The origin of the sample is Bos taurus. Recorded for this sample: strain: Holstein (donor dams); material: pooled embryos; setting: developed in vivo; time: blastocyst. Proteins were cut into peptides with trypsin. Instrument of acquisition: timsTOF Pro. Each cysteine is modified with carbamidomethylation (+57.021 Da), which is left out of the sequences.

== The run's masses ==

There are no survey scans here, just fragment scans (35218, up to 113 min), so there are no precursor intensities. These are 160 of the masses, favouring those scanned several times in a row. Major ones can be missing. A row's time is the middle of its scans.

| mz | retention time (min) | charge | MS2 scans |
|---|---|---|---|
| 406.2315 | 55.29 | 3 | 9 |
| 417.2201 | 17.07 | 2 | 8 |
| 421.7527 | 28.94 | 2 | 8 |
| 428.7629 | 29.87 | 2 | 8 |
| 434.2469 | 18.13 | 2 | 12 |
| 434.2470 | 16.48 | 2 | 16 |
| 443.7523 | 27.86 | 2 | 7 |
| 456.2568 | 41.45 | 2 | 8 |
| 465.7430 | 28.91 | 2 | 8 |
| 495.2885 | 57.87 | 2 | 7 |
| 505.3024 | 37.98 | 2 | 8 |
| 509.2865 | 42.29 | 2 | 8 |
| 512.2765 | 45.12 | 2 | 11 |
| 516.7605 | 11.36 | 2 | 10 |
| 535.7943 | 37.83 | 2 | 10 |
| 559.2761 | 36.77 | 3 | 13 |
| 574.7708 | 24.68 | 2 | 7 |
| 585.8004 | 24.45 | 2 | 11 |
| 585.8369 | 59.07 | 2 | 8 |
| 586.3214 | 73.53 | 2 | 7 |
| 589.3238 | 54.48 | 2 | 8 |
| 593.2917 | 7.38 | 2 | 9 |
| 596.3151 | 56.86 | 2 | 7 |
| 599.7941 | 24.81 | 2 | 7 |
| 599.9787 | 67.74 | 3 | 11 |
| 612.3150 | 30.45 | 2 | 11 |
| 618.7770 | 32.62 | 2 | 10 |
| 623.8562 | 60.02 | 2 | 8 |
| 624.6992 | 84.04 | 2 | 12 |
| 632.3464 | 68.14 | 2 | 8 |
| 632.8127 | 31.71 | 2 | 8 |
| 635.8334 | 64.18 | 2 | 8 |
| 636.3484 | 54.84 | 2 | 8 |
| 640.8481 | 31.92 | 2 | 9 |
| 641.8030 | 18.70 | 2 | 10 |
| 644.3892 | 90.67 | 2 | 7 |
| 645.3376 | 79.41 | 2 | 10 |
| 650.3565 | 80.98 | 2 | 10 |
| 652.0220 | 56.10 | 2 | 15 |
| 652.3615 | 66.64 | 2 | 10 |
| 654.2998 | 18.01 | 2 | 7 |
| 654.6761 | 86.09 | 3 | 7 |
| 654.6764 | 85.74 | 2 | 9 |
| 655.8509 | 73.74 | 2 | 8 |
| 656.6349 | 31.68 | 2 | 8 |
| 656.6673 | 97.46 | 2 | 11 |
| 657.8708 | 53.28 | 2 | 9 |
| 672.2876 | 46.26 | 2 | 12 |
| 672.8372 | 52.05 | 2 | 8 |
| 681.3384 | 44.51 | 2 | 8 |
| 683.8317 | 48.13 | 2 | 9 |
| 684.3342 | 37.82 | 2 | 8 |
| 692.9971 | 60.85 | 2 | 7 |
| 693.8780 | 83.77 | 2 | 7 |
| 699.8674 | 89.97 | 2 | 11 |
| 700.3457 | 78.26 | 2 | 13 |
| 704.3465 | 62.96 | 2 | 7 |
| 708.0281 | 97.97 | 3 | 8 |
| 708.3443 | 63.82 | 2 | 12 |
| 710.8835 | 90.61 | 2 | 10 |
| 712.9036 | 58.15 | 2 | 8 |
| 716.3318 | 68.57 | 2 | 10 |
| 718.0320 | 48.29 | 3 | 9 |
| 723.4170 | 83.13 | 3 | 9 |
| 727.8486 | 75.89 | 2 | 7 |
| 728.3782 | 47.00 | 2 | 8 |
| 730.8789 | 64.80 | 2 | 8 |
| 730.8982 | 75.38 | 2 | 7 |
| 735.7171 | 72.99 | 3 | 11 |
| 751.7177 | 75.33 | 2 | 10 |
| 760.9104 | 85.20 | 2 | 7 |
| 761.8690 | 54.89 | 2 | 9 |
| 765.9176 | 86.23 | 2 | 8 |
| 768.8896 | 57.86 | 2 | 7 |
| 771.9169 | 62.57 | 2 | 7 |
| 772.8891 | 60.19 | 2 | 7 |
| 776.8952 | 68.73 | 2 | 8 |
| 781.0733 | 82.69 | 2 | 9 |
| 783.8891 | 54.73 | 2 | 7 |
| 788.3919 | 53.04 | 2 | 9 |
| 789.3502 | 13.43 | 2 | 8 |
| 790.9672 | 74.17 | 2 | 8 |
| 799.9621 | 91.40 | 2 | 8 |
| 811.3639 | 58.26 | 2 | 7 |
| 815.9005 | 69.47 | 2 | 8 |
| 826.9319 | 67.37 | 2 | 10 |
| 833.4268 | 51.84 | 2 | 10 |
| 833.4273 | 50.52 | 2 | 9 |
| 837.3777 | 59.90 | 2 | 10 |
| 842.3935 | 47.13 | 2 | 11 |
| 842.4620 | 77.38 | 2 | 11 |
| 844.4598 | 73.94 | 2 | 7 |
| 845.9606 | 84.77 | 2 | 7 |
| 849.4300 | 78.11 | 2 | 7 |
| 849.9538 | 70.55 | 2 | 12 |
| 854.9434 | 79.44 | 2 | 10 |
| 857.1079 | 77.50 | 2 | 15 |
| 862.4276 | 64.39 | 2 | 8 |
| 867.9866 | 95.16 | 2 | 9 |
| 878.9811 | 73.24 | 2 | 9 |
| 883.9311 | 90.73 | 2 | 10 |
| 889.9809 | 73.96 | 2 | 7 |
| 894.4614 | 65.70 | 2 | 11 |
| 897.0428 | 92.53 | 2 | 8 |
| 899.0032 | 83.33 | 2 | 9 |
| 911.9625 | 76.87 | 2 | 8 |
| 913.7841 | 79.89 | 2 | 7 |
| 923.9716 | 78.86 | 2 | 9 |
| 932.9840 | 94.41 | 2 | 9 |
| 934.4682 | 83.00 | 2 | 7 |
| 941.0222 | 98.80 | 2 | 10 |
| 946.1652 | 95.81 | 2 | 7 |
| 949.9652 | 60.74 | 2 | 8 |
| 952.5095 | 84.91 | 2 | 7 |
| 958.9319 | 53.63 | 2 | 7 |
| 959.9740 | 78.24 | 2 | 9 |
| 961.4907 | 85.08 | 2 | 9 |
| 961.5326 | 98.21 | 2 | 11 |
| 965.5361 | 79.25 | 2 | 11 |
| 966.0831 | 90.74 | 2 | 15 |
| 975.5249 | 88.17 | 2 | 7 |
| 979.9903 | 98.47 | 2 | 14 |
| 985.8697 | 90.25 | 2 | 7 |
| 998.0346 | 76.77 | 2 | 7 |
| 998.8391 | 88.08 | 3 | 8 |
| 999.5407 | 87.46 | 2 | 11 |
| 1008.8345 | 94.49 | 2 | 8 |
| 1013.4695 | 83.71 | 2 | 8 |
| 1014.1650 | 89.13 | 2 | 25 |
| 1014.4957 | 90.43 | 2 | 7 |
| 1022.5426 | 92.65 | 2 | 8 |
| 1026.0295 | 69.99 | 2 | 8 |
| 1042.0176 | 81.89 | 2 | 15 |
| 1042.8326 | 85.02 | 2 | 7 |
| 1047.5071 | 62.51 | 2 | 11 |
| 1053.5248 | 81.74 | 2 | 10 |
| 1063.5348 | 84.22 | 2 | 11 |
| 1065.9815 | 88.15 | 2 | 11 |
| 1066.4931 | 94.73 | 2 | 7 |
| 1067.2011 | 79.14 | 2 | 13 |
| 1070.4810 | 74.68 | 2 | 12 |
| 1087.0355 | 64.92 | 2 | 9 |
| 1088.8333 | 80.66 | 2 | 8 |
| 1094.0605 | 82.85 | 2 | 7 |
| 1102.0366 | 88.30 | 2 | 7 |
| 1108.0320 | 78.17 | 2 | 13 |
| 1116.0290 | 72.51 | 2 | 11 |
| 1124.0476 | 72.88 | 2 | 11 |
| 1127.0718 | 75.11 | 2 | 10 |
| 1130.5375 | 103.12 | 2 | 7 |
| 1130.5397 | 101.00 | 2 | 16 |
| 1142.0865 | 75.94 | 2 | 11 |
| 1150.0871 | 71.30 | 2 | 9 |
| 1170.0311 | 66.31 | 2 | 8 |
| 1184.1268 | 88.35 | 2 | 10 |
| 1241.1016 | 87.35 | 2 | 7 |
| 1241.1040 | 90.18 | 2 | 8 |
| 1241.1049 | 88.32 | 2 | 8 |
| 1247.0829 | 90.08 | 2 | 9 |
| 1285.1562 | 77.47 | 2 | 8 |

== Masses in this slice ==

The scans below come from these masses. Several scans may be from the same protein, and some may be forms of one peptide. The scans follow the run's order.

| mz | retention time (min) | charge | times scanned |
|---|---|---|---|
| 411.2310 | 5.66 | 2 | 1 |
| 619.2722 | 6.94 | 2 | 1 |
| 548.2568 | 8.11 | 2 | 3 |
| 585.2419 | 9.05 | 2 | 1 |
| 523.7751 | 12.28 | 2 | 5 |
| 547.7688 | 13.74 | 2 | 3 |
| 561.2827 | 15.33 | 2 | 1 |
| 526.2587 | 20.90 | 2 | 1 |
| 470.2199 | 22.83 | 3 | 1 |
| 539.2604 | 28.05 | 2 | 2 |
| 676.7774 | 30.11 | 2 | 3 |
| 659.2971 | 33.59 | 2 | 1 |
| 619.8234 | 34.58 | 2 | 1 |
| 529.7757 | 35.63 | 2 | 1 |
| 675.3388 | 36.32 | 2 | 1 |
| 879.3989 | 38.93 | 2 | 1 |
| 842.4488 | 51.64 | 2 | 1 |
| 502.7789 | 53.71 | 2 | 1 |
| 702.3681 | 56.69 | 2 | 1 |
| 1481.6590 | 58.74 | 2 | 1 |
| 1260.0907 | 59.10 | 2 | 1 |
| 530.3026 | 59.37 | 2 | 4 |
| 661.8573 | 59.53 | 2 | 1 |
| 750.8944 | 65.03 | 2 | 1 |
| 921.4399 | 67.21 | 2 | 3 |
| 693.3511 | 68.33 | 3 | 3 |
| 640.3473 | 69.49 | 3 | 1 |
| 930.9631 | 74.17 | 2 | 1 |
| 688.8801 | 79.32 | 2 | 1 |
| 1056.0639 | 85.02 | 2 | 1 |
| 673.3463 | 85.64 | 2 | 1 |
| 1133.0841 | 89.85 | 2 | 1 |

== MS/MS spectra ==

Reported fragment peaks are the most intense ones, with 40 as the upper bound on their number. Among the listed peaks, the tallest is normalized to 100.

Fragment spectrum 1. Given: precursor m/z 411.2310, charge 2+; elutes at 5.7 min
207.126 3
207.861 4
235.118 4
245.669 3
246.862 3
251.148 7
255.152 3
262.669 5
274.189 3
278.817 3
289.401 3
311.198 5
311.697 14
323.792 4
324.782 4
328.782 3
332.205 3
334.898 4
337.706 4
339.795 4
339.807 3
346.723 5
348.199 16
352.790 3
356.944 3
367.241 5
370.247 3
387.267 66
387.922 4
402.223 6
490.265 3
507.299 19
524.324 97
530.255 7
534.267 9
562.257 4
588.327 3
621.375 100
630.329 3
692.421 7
Potential peptides:
* EAAYLVR (0.65)
* anything else (0.35)
Protein: SH2 domain-containing adapter protein E (SHE, F1N7A7), if the peptide is right
Assignments: {"274.189": "y2", "387.267": "y3", "621.375": "y5", "692.421": "y6", "370.247": "y3-17", "530.255": "b5-18", "402.223": "precursor-18^2"}

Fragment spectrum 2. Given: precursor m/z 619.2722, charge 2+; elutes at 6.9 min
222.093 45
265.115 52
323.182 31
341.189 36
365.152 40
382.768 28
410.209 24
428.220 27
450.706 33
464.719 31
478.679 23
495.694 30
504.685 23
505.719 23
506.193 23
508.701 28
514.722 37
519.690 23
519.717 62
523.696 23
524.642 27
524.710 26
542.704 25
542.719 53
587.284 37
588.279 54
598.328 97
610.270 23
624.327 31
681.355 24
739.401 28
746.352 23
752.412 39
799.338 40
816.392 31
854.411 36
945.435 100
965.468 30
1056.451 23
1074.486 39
Potential peptides:
* YEEAM(ox)GLSGHK (0.99)
Protein: NFATC2-interacting protein (NFATC2IP, F6QF17)
Assignments: {"341.189": "y3", "428.220": "y4", "598.328": "y6", "816.392": "y8", "945.435": "y9", "1074.486": "y10", "410.209": "y4-18", "681.355": "y7-64", "265.115": "a2", "610.270": "precursor-18^2"}

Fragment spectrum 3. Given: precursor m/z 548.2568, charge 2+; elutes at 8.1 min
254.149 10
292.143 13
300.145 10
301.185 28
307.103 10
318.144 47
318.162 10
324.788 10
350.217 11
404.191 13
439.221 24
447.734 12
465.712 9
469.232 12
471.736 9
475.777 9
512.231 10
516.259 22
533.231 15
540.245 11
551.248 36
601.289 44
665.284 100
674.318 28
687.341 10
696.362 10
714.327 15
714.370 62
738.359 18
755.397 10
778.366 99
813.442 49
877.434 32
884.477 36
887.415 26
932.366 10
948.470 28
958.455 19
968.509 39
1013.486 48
Potential peptides:
* M(ox)AVLNEQM(ox)K (0.99)
Protein: Nuclear autoantigenic sperm protein (NASP, Q2T9P4)
Assignments: {"551.248": "y4", "665.284": "y5", "778.366": "y6", "877.434": "y7", "439.221": "y7^2", "948.470": "y8", "318.144": "b3", "404.191": "y3-18", "533.231": "y4-18", "601.289": "y5-64", "714.370": "y6-64", "813.442": "y7-64", "884.477": "y8-64", "254.149": "b3-64", "932.366": "b8-17", "516.259": "precursor-64^2"}

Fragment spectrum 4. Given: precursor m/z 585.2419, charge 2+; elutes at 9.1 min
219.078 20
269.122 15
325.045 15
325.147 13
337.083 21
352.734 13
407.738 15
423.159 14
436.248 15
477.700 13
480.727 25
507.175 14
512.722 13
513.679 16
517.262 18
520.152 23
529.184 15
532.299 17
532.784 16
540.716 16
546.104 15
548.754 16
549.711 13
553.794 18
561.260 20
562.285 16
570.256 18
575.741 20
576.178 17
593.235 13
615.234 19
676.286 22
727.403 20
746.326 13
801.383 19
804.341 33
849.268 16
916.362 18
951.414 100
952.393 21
Potential peptides:
* AM(ox)FQDEEQR (0.99)
Protein: AP-3 complex subunit delta-1 (AP3D1, Q865S1)
Assignments: {"561.260": "y4", "676.286": "y5", "804.341": "y6", "951.414": "y7", "219.078": "b2", "540.716": "y8-18^2"}

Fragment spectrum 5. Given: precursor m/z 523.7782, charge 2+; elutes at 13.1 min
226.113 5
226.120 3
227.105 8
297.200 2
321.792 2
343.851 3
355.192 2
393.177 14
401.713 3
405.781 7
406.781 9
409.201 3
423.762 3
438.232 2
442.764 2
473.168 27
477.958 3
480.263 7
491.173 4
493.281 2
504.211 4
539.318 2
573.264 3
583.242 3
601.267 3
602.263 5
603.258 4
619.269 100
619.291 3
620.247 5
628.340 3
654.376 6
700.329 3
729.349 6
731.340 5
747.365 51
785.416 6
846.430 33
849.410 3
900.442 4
Potential peptides:
* SLVKPEMDK (0.99)
Protein: Nuclear autoantigenic sperm protein (NASP, Q2T9P4)
Assignments: {"393.177": "y3", "619.269": "y5", "747.365": "y6", "846.430": "y7", "480.263": "y8^2", "654.376": "b6", "785.416": "b7", "900.442": "b8", "504.211": "y4-18", "729.349": "y6-18", "355.192": "int. KPE", "473.168": "int. PEMD"}

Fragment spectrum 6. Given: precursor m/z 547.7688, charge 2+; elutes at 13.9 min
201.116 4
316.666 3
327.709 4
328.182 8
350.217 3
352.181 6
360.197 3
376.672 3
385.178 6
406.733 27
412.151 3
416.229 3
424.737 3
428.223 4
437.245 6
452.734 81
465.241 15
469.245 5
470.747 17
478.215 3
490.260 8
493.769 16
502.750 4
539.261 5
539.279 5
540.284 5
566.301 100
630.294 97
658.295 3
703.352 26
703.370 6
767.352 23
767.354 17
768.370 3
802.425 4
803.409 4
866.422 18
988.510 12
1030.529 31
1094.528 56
Potential peptides:
* DLVHPM(ox)NPR (0.99)
Protein: Growth arrest-specific protein 6 (GAS6, A0AAA9SCN2)
Assignments: {"630.294": "y5", "767.354": "y6", "866.422": "y7", "490.260": "y8^2", "328.182": "b3", "465.241": "b4", "469.245": "y4-64", "566.301": "y5-64", "703.352": "y6-64", "802.425": "y7-64", "437.245": "a4", "539.261": "precursor-17^2", "1094.528": "precursor", "350.217": "int. LVH"}

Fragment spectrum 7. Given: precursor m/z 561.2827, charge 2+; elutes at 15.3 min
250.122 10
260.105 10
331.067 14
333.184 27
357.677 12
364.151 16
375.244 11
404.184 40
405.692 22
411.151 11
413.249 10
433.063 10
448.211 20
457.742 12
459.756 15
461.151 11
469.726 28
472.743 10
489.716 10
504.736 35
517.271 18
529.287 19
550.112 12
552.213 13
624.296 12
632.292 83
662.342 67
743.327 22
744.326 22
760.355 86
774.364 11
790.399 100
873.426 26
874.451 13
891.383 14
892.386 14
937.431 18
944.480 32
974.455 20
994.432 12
Potential peptides:
* IAM(ox)QTLDTGR (0.99)
Protein: Short-chain specific acyl-CoA dehydrogenase, mitochondrial (ACADS, Q3ZBF6)
Assignments: {"333.184": "y3", "448.211": "y4", "662.342": "y6", "790.399": "y7", "937.431": "y8", "504.736": "y9^2"}
Likely co-fragmented peptide: ETMQDLNDR (2+), giving y3 404.184, y4 517.271, y5 632.292, y6 760.355

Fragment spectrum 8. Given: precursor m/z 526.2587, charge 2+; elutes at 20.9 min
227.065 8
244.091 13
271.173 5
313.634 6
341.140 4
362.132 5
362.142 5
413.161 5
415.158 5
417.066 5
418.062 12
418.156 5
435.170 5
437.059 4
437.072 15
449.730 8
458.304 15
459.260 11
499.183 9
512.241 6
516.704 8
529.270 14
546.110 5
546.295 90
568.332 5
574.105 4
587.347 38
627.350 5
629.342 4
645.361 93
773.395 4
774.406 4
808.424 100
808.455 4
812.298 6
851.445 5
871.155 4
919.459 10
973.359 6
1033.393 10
Potential peptides:
* DQYVSNGLR (0.99)
Protein: Spondin-2 (SPON2, Q2HJ62)
Assignments: {"459.260": "y4", "546.295": "y5", "645.361": "y6", "808.424": "y7", "244.091": "b2", "271.173": "y2-17", "529.270": "y5-17", "627.350": "y6-18", "919.459": "y8-17", "227.065": "b2-17"}

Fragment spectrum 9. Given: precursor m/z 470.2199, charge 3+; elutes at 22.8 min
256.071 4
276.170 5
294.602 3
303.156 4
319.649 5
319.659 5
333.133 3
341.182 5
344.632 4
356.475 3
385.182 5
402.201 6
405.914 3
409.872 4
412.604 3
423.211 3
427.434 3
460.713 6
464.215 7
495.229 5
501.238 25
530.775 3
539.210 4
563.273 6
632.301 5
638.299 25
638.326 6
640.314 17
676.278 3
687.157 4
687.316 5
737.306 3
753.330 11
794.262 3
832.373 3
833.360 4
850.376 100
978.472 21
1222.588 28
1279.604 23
Potential peptides:
* EGPFKPDHYRY (0.99)
Protein: Adenosylhomocysteinase (AHCY, Q3MHL4)
Assignments: {"501.238": "y3", "638.299": "y4", "319.659": "y4^2", "753.330": "y5", "850.376": "y6", "978.472": "y7", "563.273": "y8^2", "1222.588": "y9", "1279.604": "y10", "640.314": "y10^2", "832.373": "y6-18", "833.360": "y6-17", "638.326": "b6-18", "464.215": "precursor-18^3", "276.170": "int. FK"}

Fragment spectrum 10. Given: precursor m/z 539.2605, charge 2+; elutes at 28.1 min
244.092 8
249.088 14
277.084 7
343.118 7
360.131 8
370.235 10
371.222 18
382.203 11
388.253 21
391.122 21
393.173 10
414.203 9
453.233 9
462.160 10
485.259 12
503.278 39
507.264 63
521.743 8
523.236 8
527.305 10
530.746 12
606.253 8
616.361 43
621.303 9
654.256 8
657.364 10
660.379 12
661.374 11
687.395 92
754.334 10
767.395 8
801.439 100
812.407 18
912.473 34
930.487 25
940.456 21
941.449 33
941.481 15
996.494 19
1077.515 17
Potential peptides:
* M(ox)ENALDQLK (0.99)
Protein: Transaldolase (TALDO1, Q2TBL6)
Assignments: {"388.253": "y3", "503.278": "y4", "616.361": "y5", "687.395": "y6", "801.439": "y7", "930.487": "y8", "277.084": "b2", "391.122": "b3", "462.160": "b4", "371.222": "y3-17", "485.259": "y4-18", "912.473": "y8-18", "754.334": "b7-64", "249.088": "a2", "507.264": "precursor-64^2", "530.746": "precursor-17^2", "1077.515": "precursor", "244.092": "int. EN"}

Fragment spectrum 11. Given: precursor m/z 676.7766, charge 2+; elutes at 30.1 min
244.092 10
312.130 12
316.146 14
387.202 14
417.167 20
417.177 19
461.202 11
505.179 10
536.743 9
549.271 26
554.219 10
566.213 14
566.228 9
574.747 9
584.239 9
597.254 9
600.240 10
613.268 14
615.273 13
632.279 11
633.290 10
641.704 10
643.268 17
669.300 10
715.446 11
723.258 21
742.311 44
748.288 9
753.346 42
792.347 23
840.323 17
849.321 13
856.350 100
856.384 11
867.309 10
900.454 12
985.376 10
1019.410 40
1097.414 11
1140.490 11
Potential peptides:
* EGFYNEYM(ox)QR (0.90)
Protein: Phosphoethanolamine/phosphocholine phosphatase (PHOSPHO1, E1BCN8)
Assignments: {"613.268": "y4", "742.311": "y5", "856.350": "y6", "1019.410": "y7", "574.747": "y8-18^2", "723.258": "b6-17"}

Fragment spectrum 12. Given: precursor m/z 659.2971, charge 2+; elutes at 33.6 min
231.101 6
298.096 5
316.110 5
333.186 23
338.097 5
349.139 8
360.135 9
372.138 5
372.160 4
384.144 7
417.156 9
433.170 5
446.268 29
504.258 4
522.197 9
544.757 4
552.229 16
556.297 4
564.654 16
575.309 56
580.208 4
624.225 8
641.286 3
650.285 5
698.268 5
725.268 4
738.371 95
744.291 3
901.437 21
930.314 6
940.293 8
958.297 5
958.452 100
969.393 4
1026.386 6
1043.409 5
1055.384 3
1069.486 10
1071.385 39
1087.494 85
Potential peptides:
* TEEGYYEITGR (0.99)
Protein: Acetyl-coenzyme A synthetase (ACSS1, F1MQX0)
Assignments: {"333.186": "y3", "446.268": "y4", "575.309": "y5", "738.371": "y6", "901.437": "y7", "958.452": "y8", "1087.494": "y9", "360.135": "b3", "417.156": "b4", "1069.486": "y9-18", "725.268": "b6-18", "650.285": "precursor-18^2", "316.110": "int. EEG"}

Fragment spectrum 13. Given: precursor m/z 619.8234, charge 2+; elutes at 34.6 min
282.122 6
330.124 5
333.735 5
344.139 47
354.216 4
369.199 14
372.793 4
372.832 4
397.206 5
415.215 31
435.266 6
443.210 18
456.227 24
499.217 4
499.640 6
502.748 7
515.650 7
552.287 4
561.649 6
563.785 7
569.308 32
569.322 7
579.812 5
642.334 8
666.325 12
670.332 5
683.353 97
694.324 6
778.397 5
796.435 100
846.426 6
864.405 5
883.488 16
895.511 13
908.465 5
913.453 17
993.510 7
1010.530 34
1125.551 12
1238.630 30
Potential peptides:
* IDDVINISGHR (0.99)
Protein: Acetyl-coenzyme A synthetase (ACSS1, F1MQX0)
Assignments: {"369.199": "y3", "456.227": "y4", "569.322": "y5", "683.353": "y6", "796.435": "y7", "895.511": "y8", "1010.530": "y9", "1125.551": "y10", "344.139": "b3", "443.210": "b4", "670.332": "b6", "552.287": "y5-17", "666.325": "y6-17", "993.510": "y9-17", "415.215": "a4", "330.124": "int. DDV"}

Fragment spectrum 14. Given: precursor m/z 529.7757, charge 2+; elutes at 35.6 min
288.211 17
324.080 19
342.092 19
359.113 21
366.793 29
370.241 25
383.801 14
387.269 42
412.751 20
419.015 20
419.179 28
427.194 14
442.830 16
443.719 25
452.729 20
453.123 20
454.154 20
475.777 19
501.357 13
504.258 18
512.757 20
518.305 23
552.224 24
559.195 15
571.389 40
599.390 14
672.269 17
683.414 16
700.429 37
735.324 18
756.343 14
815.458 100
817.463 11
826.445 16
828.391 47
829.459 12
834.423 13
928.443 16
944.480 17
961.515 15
Potential peptides:
* DQDEAIVLR (0.99)
Protein: hyaluronoglucosaminidase (CEMIP, A0A3Q1NM28)
Assignments: {"387.269": "y3", "571.389": "y5", "700.429": "y6", "815.458": "y7", "359.113": "b3", "559.195": "b5", "370.241": "y3-17", "342.092": "b3-17"}

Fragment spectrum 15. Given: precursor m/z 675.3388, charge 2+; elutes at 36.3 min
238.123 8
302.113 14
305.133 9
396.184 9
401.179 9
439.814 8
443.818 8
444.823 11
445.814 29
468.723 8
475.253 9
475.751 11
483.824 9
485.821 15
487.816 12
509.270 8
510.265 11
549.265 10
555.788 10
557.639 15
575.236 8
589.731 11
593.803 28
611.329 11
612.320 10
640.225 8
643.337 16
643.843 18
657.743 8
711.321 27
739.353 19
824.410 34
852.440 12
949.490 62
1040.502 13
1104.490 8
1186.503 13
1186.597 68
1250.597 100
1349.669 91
Potential peptides:
* VPGM(ox)PLSDQYVK (0.90)
Protein: AP-3 complex subunit delta-1 (AP3D1, Q865S1)
Assignments: {"739.353": "y6", "852.440": "y7", "949.490": "y8", "475.253": "y8^2", "1250.597": "y11", "401.179": "b4", "1104.490": "b10", "1186.597": "y11-64", "643.337": "precursor-64^2", "1349.669": "precursor", "302.113": "int. PGM(ox)", "643.843": "precursor-64^2 isotope"}

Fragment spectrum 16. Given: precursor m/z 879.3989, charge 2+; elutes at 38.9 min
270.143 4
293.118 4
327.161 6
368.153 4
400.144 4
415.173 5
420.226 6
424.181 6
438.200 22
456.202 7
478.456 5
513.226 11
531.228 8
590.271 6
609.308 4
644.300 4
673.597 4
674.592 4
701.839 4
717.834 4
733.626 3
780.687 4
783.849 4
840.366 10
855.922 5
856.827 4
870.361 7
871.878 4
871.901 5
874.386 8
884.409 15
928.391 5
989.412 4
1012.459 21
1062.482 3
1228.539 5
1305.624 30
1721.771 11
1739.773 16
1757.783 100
Potential peptides:
* VGSDATSQQEFTSCLK (0.60)
* anything else (0.40)
Protein: Peroxisomal biogenesis factor 19 (PEX19, Q3SZD1), if the peptide is right
Assignments: {"420.226": "y3", "884.409": "y7", "1012.459": "y8", "874.386": "b9", "513.226": "b6-18"}

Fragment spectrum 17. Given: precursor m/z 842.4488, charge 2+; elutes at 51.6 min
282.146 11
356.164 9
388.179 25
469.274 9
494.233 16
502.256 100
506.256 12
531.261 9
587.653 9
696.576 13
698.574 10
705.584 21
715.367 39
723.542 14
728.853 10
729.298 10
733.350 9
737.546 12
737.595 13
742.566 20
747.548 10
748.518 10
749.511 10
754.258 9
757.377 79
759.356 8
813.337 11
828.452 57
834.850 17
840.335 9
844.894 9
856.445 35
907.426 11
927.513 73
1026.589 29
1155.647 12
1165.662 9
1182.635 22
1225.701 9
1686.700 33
Potential peptides:
* STQAAAQVVLNVPETR (0.90)
Protein: Mitochondrial-processing peptidase subunit beta (PMPCB, Q3SZ71)
Assignments: {"502.256": "y4", "715.367": "y6", "828.452": "y7", "927.513": "y8", "1026.589": "y9", "388.179": "b4", "757.377": "b8", "856.445": "b9", "1182.635": "b12"}

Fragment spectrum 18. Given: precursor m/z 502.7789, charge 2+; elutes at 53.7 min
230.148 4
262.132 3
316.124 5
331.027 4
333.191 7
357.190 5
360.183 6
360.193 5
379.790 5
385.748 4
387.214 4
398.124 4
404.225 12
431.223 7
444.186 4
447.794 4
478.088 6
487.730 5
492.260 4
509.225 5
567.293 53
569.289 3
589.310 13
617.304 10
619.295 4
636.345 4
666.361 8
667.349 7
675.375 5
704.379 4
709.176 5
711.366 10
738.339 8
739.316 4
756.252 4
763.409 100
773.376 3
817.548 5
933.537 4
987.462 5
Potential peptides:
* AGIPVYAWK (0.99)
Protein: Adenosylhomocysteinase (AHCY, Q3MHL4)
Assignments: {"333.191": "y2", "404.225": "y3", "567.293": "y4", "666.361": "y5", "763.409": "y6", "360.193": "int. PVY", "617.304": "int. PVYAW"}

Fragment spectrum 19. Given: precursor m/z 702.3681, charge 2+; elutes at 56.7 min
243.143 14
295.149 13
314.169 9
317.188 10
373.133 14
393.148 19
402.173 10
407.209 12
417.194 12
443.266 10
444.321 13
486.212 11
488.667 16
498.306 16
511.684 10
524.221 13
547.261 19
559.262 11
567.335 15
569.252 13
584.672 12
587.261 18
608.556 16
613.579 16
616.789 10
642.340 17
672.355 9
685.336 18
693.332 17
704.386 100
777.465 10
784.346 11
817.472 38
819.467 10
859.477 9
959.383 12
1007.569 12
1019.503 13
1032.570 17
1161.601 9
Potential peptides:
* IEENTLSSELLR (0.90)
Protein: Desmoglein 3 (DSG3, E1BM91)
Assignments: {"704.386": "y6", "817.472": "y7", "1032.570": "y9", "1161.601": "y10", "486.212": "b4", "587.261": "b5", "569.252": "b5-18", "373.133": "int. EEN", "417.194": "int. LSSE"}

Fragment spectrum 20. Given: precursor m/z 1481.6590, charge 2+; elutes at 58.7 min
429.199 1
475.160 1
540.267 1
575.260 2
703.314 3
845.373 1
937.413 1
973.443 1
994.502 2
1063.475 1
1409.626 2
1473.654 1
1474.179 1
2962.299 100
Potential peptides:
* LSVEESEAAGDGVETEVAQGATEQSPEDK (0.60)
* anything else (0.40)
Protein: Nuclear autoantigenic sperm protein (NASP, Q2T9P4), if the peptide is right
Assignments: {"575.260": "y5", "703.314": "y6", "845.373": "b8", "973.443": "b10", "540.267": "b5-18"}

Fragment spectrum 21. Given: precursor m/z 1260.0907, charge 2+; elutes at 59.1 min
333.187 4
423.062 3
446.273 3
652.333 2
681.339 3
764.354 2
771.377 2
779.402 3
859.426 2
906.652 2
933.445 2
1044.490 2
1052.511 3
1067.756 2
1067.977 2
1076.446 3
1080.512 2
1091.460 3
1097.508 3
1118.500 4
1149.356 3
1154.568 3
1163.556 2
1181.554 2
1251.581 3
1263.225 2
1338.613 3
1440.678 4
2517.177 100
Potential peptides:
* ATLVESSTSGFTPSGGSSSVSM(ox)IASR (0.90)
Protein: Nuclear autoantigenic sperm protein (NASP, Q2T9P4)
Assignments: {"333.187": "y3", "446.273": "y4", "779.402": "y7", "1097.508": "y11", "1154.568": "y12", "1338.613": "y14", "1067.977": "y22^2", "933.445": "b10", "1080.512": "b11", "1181.554": "b12", "771.377": "b8-18", "1163.556": "b12-18", "1052.511": "a11", "1251.581": "precursor-17^2"}

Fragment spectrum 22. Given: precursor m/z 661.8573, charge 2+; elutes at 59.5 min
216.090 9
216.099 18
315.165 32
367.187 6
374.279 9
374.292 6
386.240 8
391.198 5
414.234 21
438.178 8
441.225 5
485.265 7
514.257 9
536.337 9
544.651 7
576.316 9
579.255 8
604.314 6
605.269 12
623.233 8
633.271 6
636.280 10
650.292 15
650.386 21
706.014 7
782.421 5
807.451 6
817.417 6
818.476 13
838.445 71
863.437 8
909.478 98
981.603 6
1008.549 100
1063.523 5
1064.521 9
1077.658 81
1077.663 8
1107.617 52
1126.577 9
Potential peptides:
* SQVVAGMNYLIK (0.99)
Protein: Cystatin domain-containing protein (LOC514170, A0AAA9SFS1)
Assignments: {"536.337": "y4", "650.386": "y5", "838.445": "y7", "909.478": "y8", "1008.549": "y9", "1107.617": "y10", "216.099": "b2", "315.165": "b3", "414.234": "b4", "485.265": "b5", "1063.523": "b10", "386.240": "a4", "391.198": "int. NYL"}

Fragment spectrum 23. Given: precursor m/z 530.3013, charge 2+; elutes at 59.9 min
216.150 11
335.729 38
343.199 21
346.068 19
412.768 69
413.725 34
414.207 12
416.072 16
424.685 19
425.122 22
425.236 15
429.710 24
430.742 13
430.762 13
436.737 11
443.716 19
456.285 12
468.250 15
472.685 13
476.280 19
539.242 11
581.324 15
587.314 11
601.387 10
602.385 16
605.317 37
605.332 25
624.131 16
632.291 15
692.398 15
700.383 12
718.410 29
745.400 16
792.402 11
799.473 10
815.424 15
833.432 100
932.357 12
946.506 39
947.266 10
Potential peptides:
* LLDLELTSR (0.95)
Protein: Small ribosomal subunit protein bS1m (MRPS28, P82928)
Assignments: {"476.280": "y4", "605.332": "y5", "718.410": "y6", "833.432": "y7", "946.506": "y8", "587.314": "y5-18", "815.424": "y7-18"}

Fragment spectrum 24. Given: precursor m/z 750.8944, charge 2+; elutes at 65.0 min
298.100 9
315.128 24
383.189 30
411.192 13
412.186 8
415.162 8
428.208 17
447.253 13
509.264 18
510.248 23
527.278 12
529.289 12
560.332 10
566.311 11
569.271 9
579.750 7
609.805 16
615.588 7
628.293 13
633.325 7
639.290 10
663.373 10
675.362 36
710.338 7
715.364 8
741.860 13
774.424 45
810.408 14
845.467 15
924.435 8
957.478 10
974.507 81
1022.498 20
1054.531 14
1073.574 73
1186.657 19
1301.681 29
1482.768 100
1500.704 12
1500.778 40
Potential peptides:
* QADIVEAVDIASAAK (0.99)
Protein: WD repeat-containing protein 46 (WDR46, Q5EA82)
Assignments: {"447.253": "y5", "560.332": "y6", "675.362": "y7", "774.424": "y8", "845.467": "y9", "974.507": "y10", "1073.574": "y11", "1186.657": "y12", "1301.681": "y13", "315.128": "b3", "428.208": "b4", "527.278": "b5", "1054.531": "b10", "957.478": "y10-17", "298.100": "b3-17", "509.264": "b5-18", "510.248": "b5-17", "639.290": "b6-17", "1500.778": "precursor"}

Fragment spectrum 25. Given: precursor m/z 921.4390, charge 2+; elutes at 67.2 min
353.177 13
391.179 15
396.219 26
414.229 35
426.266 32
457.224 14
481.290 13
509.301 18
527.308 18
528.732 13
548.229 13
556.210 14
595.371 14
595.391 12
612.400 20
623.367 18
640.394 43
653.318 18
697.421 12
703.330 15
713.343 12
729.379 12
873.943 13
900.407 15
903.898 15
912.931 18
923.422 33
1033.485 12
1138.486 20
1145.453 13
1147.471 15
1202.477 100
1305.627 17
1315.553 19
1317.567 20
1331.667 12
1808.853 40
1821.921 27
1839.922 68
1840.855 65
Potential peptides:
* AQLTLLGTEM(ox)DYVEDK (0.90)
Protein: Iron-sulfur cluster assembly 1 homolog, mitochondrial (ISCA1, Q3SZG8)
Assignments: {"391.179": "y3", "653.318": "y5", "1145.453": "y9", "1202.477": "y10", "1315.553": "y11", "414.229": "b4", "527.308": "b5", "640.394": "b6", "697.421": "b7", "396.219": "b4-18", "509.301": "b5-18", "623.367": "b6-17", "612.400": "a6", "912.931": "precursor-17^2"}

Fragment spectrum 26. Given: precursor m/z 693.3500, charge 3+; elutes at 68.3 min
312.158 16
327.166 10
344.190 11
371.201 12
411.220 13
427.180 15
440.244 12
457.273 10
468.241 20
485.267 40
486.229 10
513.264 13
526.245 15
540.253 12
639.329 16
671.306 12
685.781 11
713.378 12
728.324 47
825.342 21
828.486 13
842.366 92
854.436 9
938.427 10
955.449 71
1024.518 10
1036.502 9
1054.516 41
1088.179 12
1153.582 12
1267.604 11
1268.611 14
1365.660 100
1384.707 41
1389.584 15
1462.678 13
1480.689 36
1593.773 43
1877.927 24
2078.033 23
Potential peptides:
* SLGNIIDPDVVINGGQDHSK (0.99)
Protein: Isoleucine--tRNA ligase, mitochondrial (IARS2, G3MWG4)
Assignments: {"371.201": "y3", "486.229": "y4", "671.306": "y6", "728.324": "y7", "842.366": "y8", "955.449": "y9", "1054.516": "y10", "1153.582": "y11", "1268.611": "y12", "1365.660": "y13", "1480.689": "y14", "1593.773": "y15", "1877.927": "y18", "485.267": "b5", "713.378": "b7", "1024.518": "b10", "825.342": "y8-17", "938.427": "y9-17", "1036.502": "y10-18", "1462.678": "y14-18", "468.241": "b5-17", "457.273": "a5", "2078.033": "precursor", "411.220": "int. PDVV", "427.180": "int. DPDV"}

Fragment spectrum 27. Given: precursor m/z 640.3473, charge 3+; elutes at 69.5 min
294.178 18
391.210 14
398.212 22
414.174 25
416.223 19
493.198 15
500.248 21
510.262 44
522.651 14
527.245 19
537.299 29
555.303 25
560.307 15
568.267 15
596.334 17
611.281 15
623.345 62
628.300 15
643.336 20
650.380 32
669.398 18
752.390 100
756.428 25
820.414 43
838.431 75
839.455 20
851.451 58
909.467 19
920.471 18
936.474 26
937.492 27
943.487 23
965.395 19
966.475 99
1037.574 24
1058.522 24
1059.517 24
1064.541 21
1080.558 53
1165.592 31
Potential peptides: unknown

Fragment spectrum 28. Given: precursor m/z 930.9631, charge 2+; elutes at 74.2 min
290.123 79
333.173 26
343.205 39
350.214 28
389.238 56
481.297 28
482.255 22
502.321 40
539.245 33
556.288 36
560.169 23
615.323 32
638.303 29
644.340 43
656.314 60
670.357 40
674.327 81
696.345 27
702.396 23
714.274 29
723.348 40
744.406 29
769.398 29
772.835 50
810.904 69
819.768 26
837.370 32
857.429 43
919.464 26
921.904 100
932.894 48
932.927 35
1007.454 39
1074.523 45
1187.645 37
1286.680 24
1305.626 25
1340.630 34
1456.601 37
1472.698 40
Potential peptides:
* SEALSSVLDQEEAIEIK (0.90)
Protein: TP53-binding protein 1 (TP53BP1, E1BDS6)
Assignments: {"389.238": "y3", "502.321": "y4", "702.396": "y6", "1074.523": "y9", "1286.680": "y11", "674.327": "b7", "1472.698": "b14", "656.314": "b7-18", "769.398": "b8-18"}

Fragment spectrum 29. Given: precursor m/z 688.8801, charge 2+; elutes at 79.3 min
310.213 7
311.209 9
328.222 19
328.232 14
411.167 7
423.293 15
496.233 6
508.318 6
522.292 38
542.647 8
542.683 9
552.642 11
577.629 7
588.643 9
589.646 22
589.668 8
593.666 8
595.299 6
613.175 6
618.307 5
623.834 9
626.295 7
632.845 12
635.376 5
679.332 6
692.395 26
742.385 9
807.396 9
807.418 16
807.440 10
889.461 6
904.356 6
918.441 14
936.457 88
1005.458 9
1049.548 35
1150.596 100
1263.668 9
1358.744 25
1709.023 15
Potential peptides:
* LITLEWFEAVR (0.60)
* LITELWFEAVR (0.15)
* anything else (0.25)
Assignments, taking the likeliest candidate: {"807.418": "y6", "936.457": "y7", "1049.548": "y8", "1150.596": "y9", "1263.668": "y10", "328.222": "b3", "918.441": "y7-18", "623.834": "y10-17^2", "310.213": "b3-18", "423.293": "b4-18"}

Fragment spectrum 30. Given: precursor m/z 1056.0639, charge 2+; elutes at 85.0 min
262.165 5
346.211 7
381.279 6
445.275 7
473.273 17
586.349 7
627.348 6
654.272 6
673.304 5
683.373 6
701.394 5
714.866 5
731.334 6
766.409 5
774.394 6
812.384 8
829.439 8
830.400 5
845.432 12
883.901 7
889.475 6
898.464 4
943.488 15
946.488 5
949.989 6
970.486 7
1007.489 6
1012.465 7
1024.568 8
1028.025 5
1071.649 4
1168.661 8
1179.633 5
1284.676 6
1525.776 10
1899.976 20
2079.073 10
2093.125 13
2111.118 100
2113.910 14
Potential peptides:
* IVM(ox)LINENPLLAEEAALNK (0.90)
Protein: Ankyrin repeat and MYND domain-containing protein 2 (ANKMY2, Q0VCS9)
Assignments: {"445.275": "y4", "774.394": "y7", "845.432": "y8", "1168.661": "y11", "1525.776": "y14", "949.989": "y17^2", "473.273": "b4", "829.439": "b7", "943.488": "b8", "627.348": "y6-18", "683.373": "b6-17", "2111.118": "precursor"}

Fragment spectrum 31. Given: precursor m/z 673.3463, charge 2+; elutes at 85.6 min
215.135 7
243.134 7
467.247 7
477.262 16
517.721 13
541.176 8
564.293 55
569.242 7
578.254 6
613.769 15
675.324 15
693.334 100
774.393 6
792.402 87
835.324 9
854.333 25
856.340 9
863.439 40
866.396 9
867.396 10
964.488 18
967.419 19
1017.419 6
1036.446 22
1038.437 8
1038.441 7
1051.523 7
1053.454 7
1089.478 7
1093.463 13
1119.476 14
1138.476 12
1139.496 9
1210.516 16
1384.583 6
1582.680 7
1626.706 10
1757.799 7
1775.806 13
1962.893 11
Potential peptides:
* QAEKPVESDSKK (0.90)
Protein: Ryanodine receptor 2 (RYR2, E1BHV1)
Assignments: {"477.262": "y4", "564.293": "y5", "693.334": "y6", "792.402": "y7", "675.324": "y6-18", "774.393": "y7-18", "967.419": "b9-17"}

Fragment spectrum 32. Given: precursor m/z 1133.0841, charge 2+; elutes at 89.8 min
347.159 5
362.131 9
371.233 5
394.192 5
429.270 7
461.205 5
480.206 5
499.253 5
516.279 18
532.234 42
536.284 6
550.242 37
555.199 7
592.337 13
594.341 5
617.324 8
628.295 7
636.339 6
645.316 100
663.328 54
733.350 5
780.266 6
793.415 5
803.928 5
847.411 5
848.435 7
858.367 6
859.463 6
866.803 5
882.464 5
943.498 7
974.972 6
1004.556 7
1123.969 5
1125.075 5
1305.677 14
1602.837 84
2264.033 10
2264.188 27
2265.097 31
Potential peptides:
* AVYESIPLSPGM(ox)GELLQFVAK (0.60)
* anything else (0.40)
Protein: Phosphoethanolamine/phosphocholine phosphatase (PHOSPHO1, E1BCN8), if the peptide is right
Assignments: {"592.337": "y5", "1004.556": "y9", "1305.677": "y12", "1602.837": "y15", "550.242": "b5", "663.328": "b6", "793.415": "y15-17^2", "532.234": "b5-18", "645.316": "b6-18"}

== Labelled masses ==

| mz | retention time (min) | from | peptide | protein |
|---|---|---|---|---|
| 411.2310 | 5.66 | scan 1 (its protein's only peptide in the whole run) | EAAYLVR (uncertain) | SHE, if the peptide is right (rests on one peptide) |
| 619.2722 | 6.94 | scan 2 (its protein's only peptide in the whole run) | YEEAM(ox)GLSGHK | NFATC2IP (rests on one peptide) |
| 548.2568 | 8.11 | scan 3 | M(ox)AVLNEQM(ox)K | NASP |
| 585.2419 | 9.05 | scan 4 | AM(ox)FQDEEQR | AP3D1 |
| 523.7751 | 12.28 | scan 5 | SLVKPEMDK | NASP |
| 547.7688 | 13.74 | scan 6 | DLVHPM(ox)NPR | GAS6 |
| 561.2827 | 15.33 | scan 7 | IAM(ox)QTLDTGR | ACADS |
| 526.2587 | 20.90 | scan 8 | DQYVSNGLR | SPON2 |
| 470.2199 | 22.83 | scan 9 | EGPFKPDHYRY | AHCY |
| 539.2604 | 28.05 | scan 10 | M(ox)ENALDQLK | TALDO1 |
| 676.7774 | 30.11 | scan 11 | EGFYNEYM(ox)QR | PHOSPHO1 |
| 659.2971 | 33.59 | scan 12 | TEEGYYEITGR | ACSS1 |
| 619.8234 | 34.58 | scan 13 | IDDVINISGHR | ACSS1 |
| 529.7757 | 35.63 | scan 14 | DQDEAIVLR | CEMIP |
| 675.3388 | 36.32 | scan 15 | VPGM(ox)PLSDQYVK | AP3D1 |
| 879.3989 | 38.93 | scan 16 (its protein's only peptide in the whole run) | VGSDATSQQEFTSCLK (uncertain) | PEX19, if the peptide is right (rests on one peptide) |
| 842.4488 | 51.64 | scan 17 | STQAAAQVVLNVPETR | PMPCB |
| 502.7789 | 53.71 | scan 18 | AGIPVYAWK | AHCY |
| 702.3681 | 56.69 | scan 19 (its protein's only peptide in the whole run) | IEENTLSSELLR | DSG3 (rests on one peptide) |
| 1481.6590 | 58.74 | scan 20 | LSVEESEAAGDGVETEVAQGATEQSPEDK (uncertain) | NASP, if the peptide is right |
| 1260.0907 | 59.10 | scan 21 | ATLVESSTSGFTPSGGSSSVSM(ox)IASR | NASP |
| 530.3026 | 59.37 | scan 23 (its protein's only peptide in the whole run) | LLDLELTSR | MRPS28 (rests on one peptide) |
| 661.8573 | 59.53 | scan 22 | SQVVAGMNYLIK | Cystatin domain-containing protein (A0AAA9SFS1) |
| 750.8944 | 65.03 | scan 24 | QADIVEAVDIASAAK | WDR46 |
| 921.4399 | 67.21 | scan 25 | AQLTLLGTEM(ox)DYVEDK | ISCA1 |
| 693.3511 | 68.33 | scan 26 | SLGNIIDPDVVINGGQDHSK | IARS2 |
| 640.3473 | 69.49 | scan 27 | unlabelled | - |
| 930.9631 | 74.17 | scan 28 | SEALSSVLDQEEAIEIK | TP53BP1 |
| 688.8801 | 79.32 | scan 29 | LITLEWFEAVR (uncertain) | - |
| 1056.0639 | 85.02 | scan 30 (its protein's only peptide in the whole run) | IVM(ox)LINENPLLAEEAALNK | ANKMY2 (rests on one peptide) |
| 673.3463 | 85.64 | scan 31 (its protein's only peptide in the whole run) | QAEKPVESDSKK | RYR2 (rests on one peptide) |
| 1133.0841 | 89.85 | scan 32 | AVYESIPLSPGM(ox)GELLQFVAK (uncertain) | PHOSPHO1, if the peptide is right |

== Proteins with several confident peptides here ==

- Scans 3, 5 and 21: 3 peptides of Nuclear autoantigenic sperm protein (NASP, Q2T9P4). These scans cover residues 164-172, 607-615 and 661-686 of its 777 residues. Scan 20 may belong here too.
- Scans 4 and 15: 2 peptides of AP-3 complex subunit delta-1 (AP3D1, Q865S1). These scans cover residues 643-651 and 715-726 of its 1207 residues.
- Scans 9 and 18: 2 peptides of Adenosylhomocysteinase (AHCY, Q3MHL4). These scans cover residues 95-103 and 422-432 of its 432 residues.
- Scans 12 and 13: 2 peptides of Acetyl-coenzyme A synthetase (ACSS1, F1MQX0). These scans cover residues 524-545 of its 675 residues.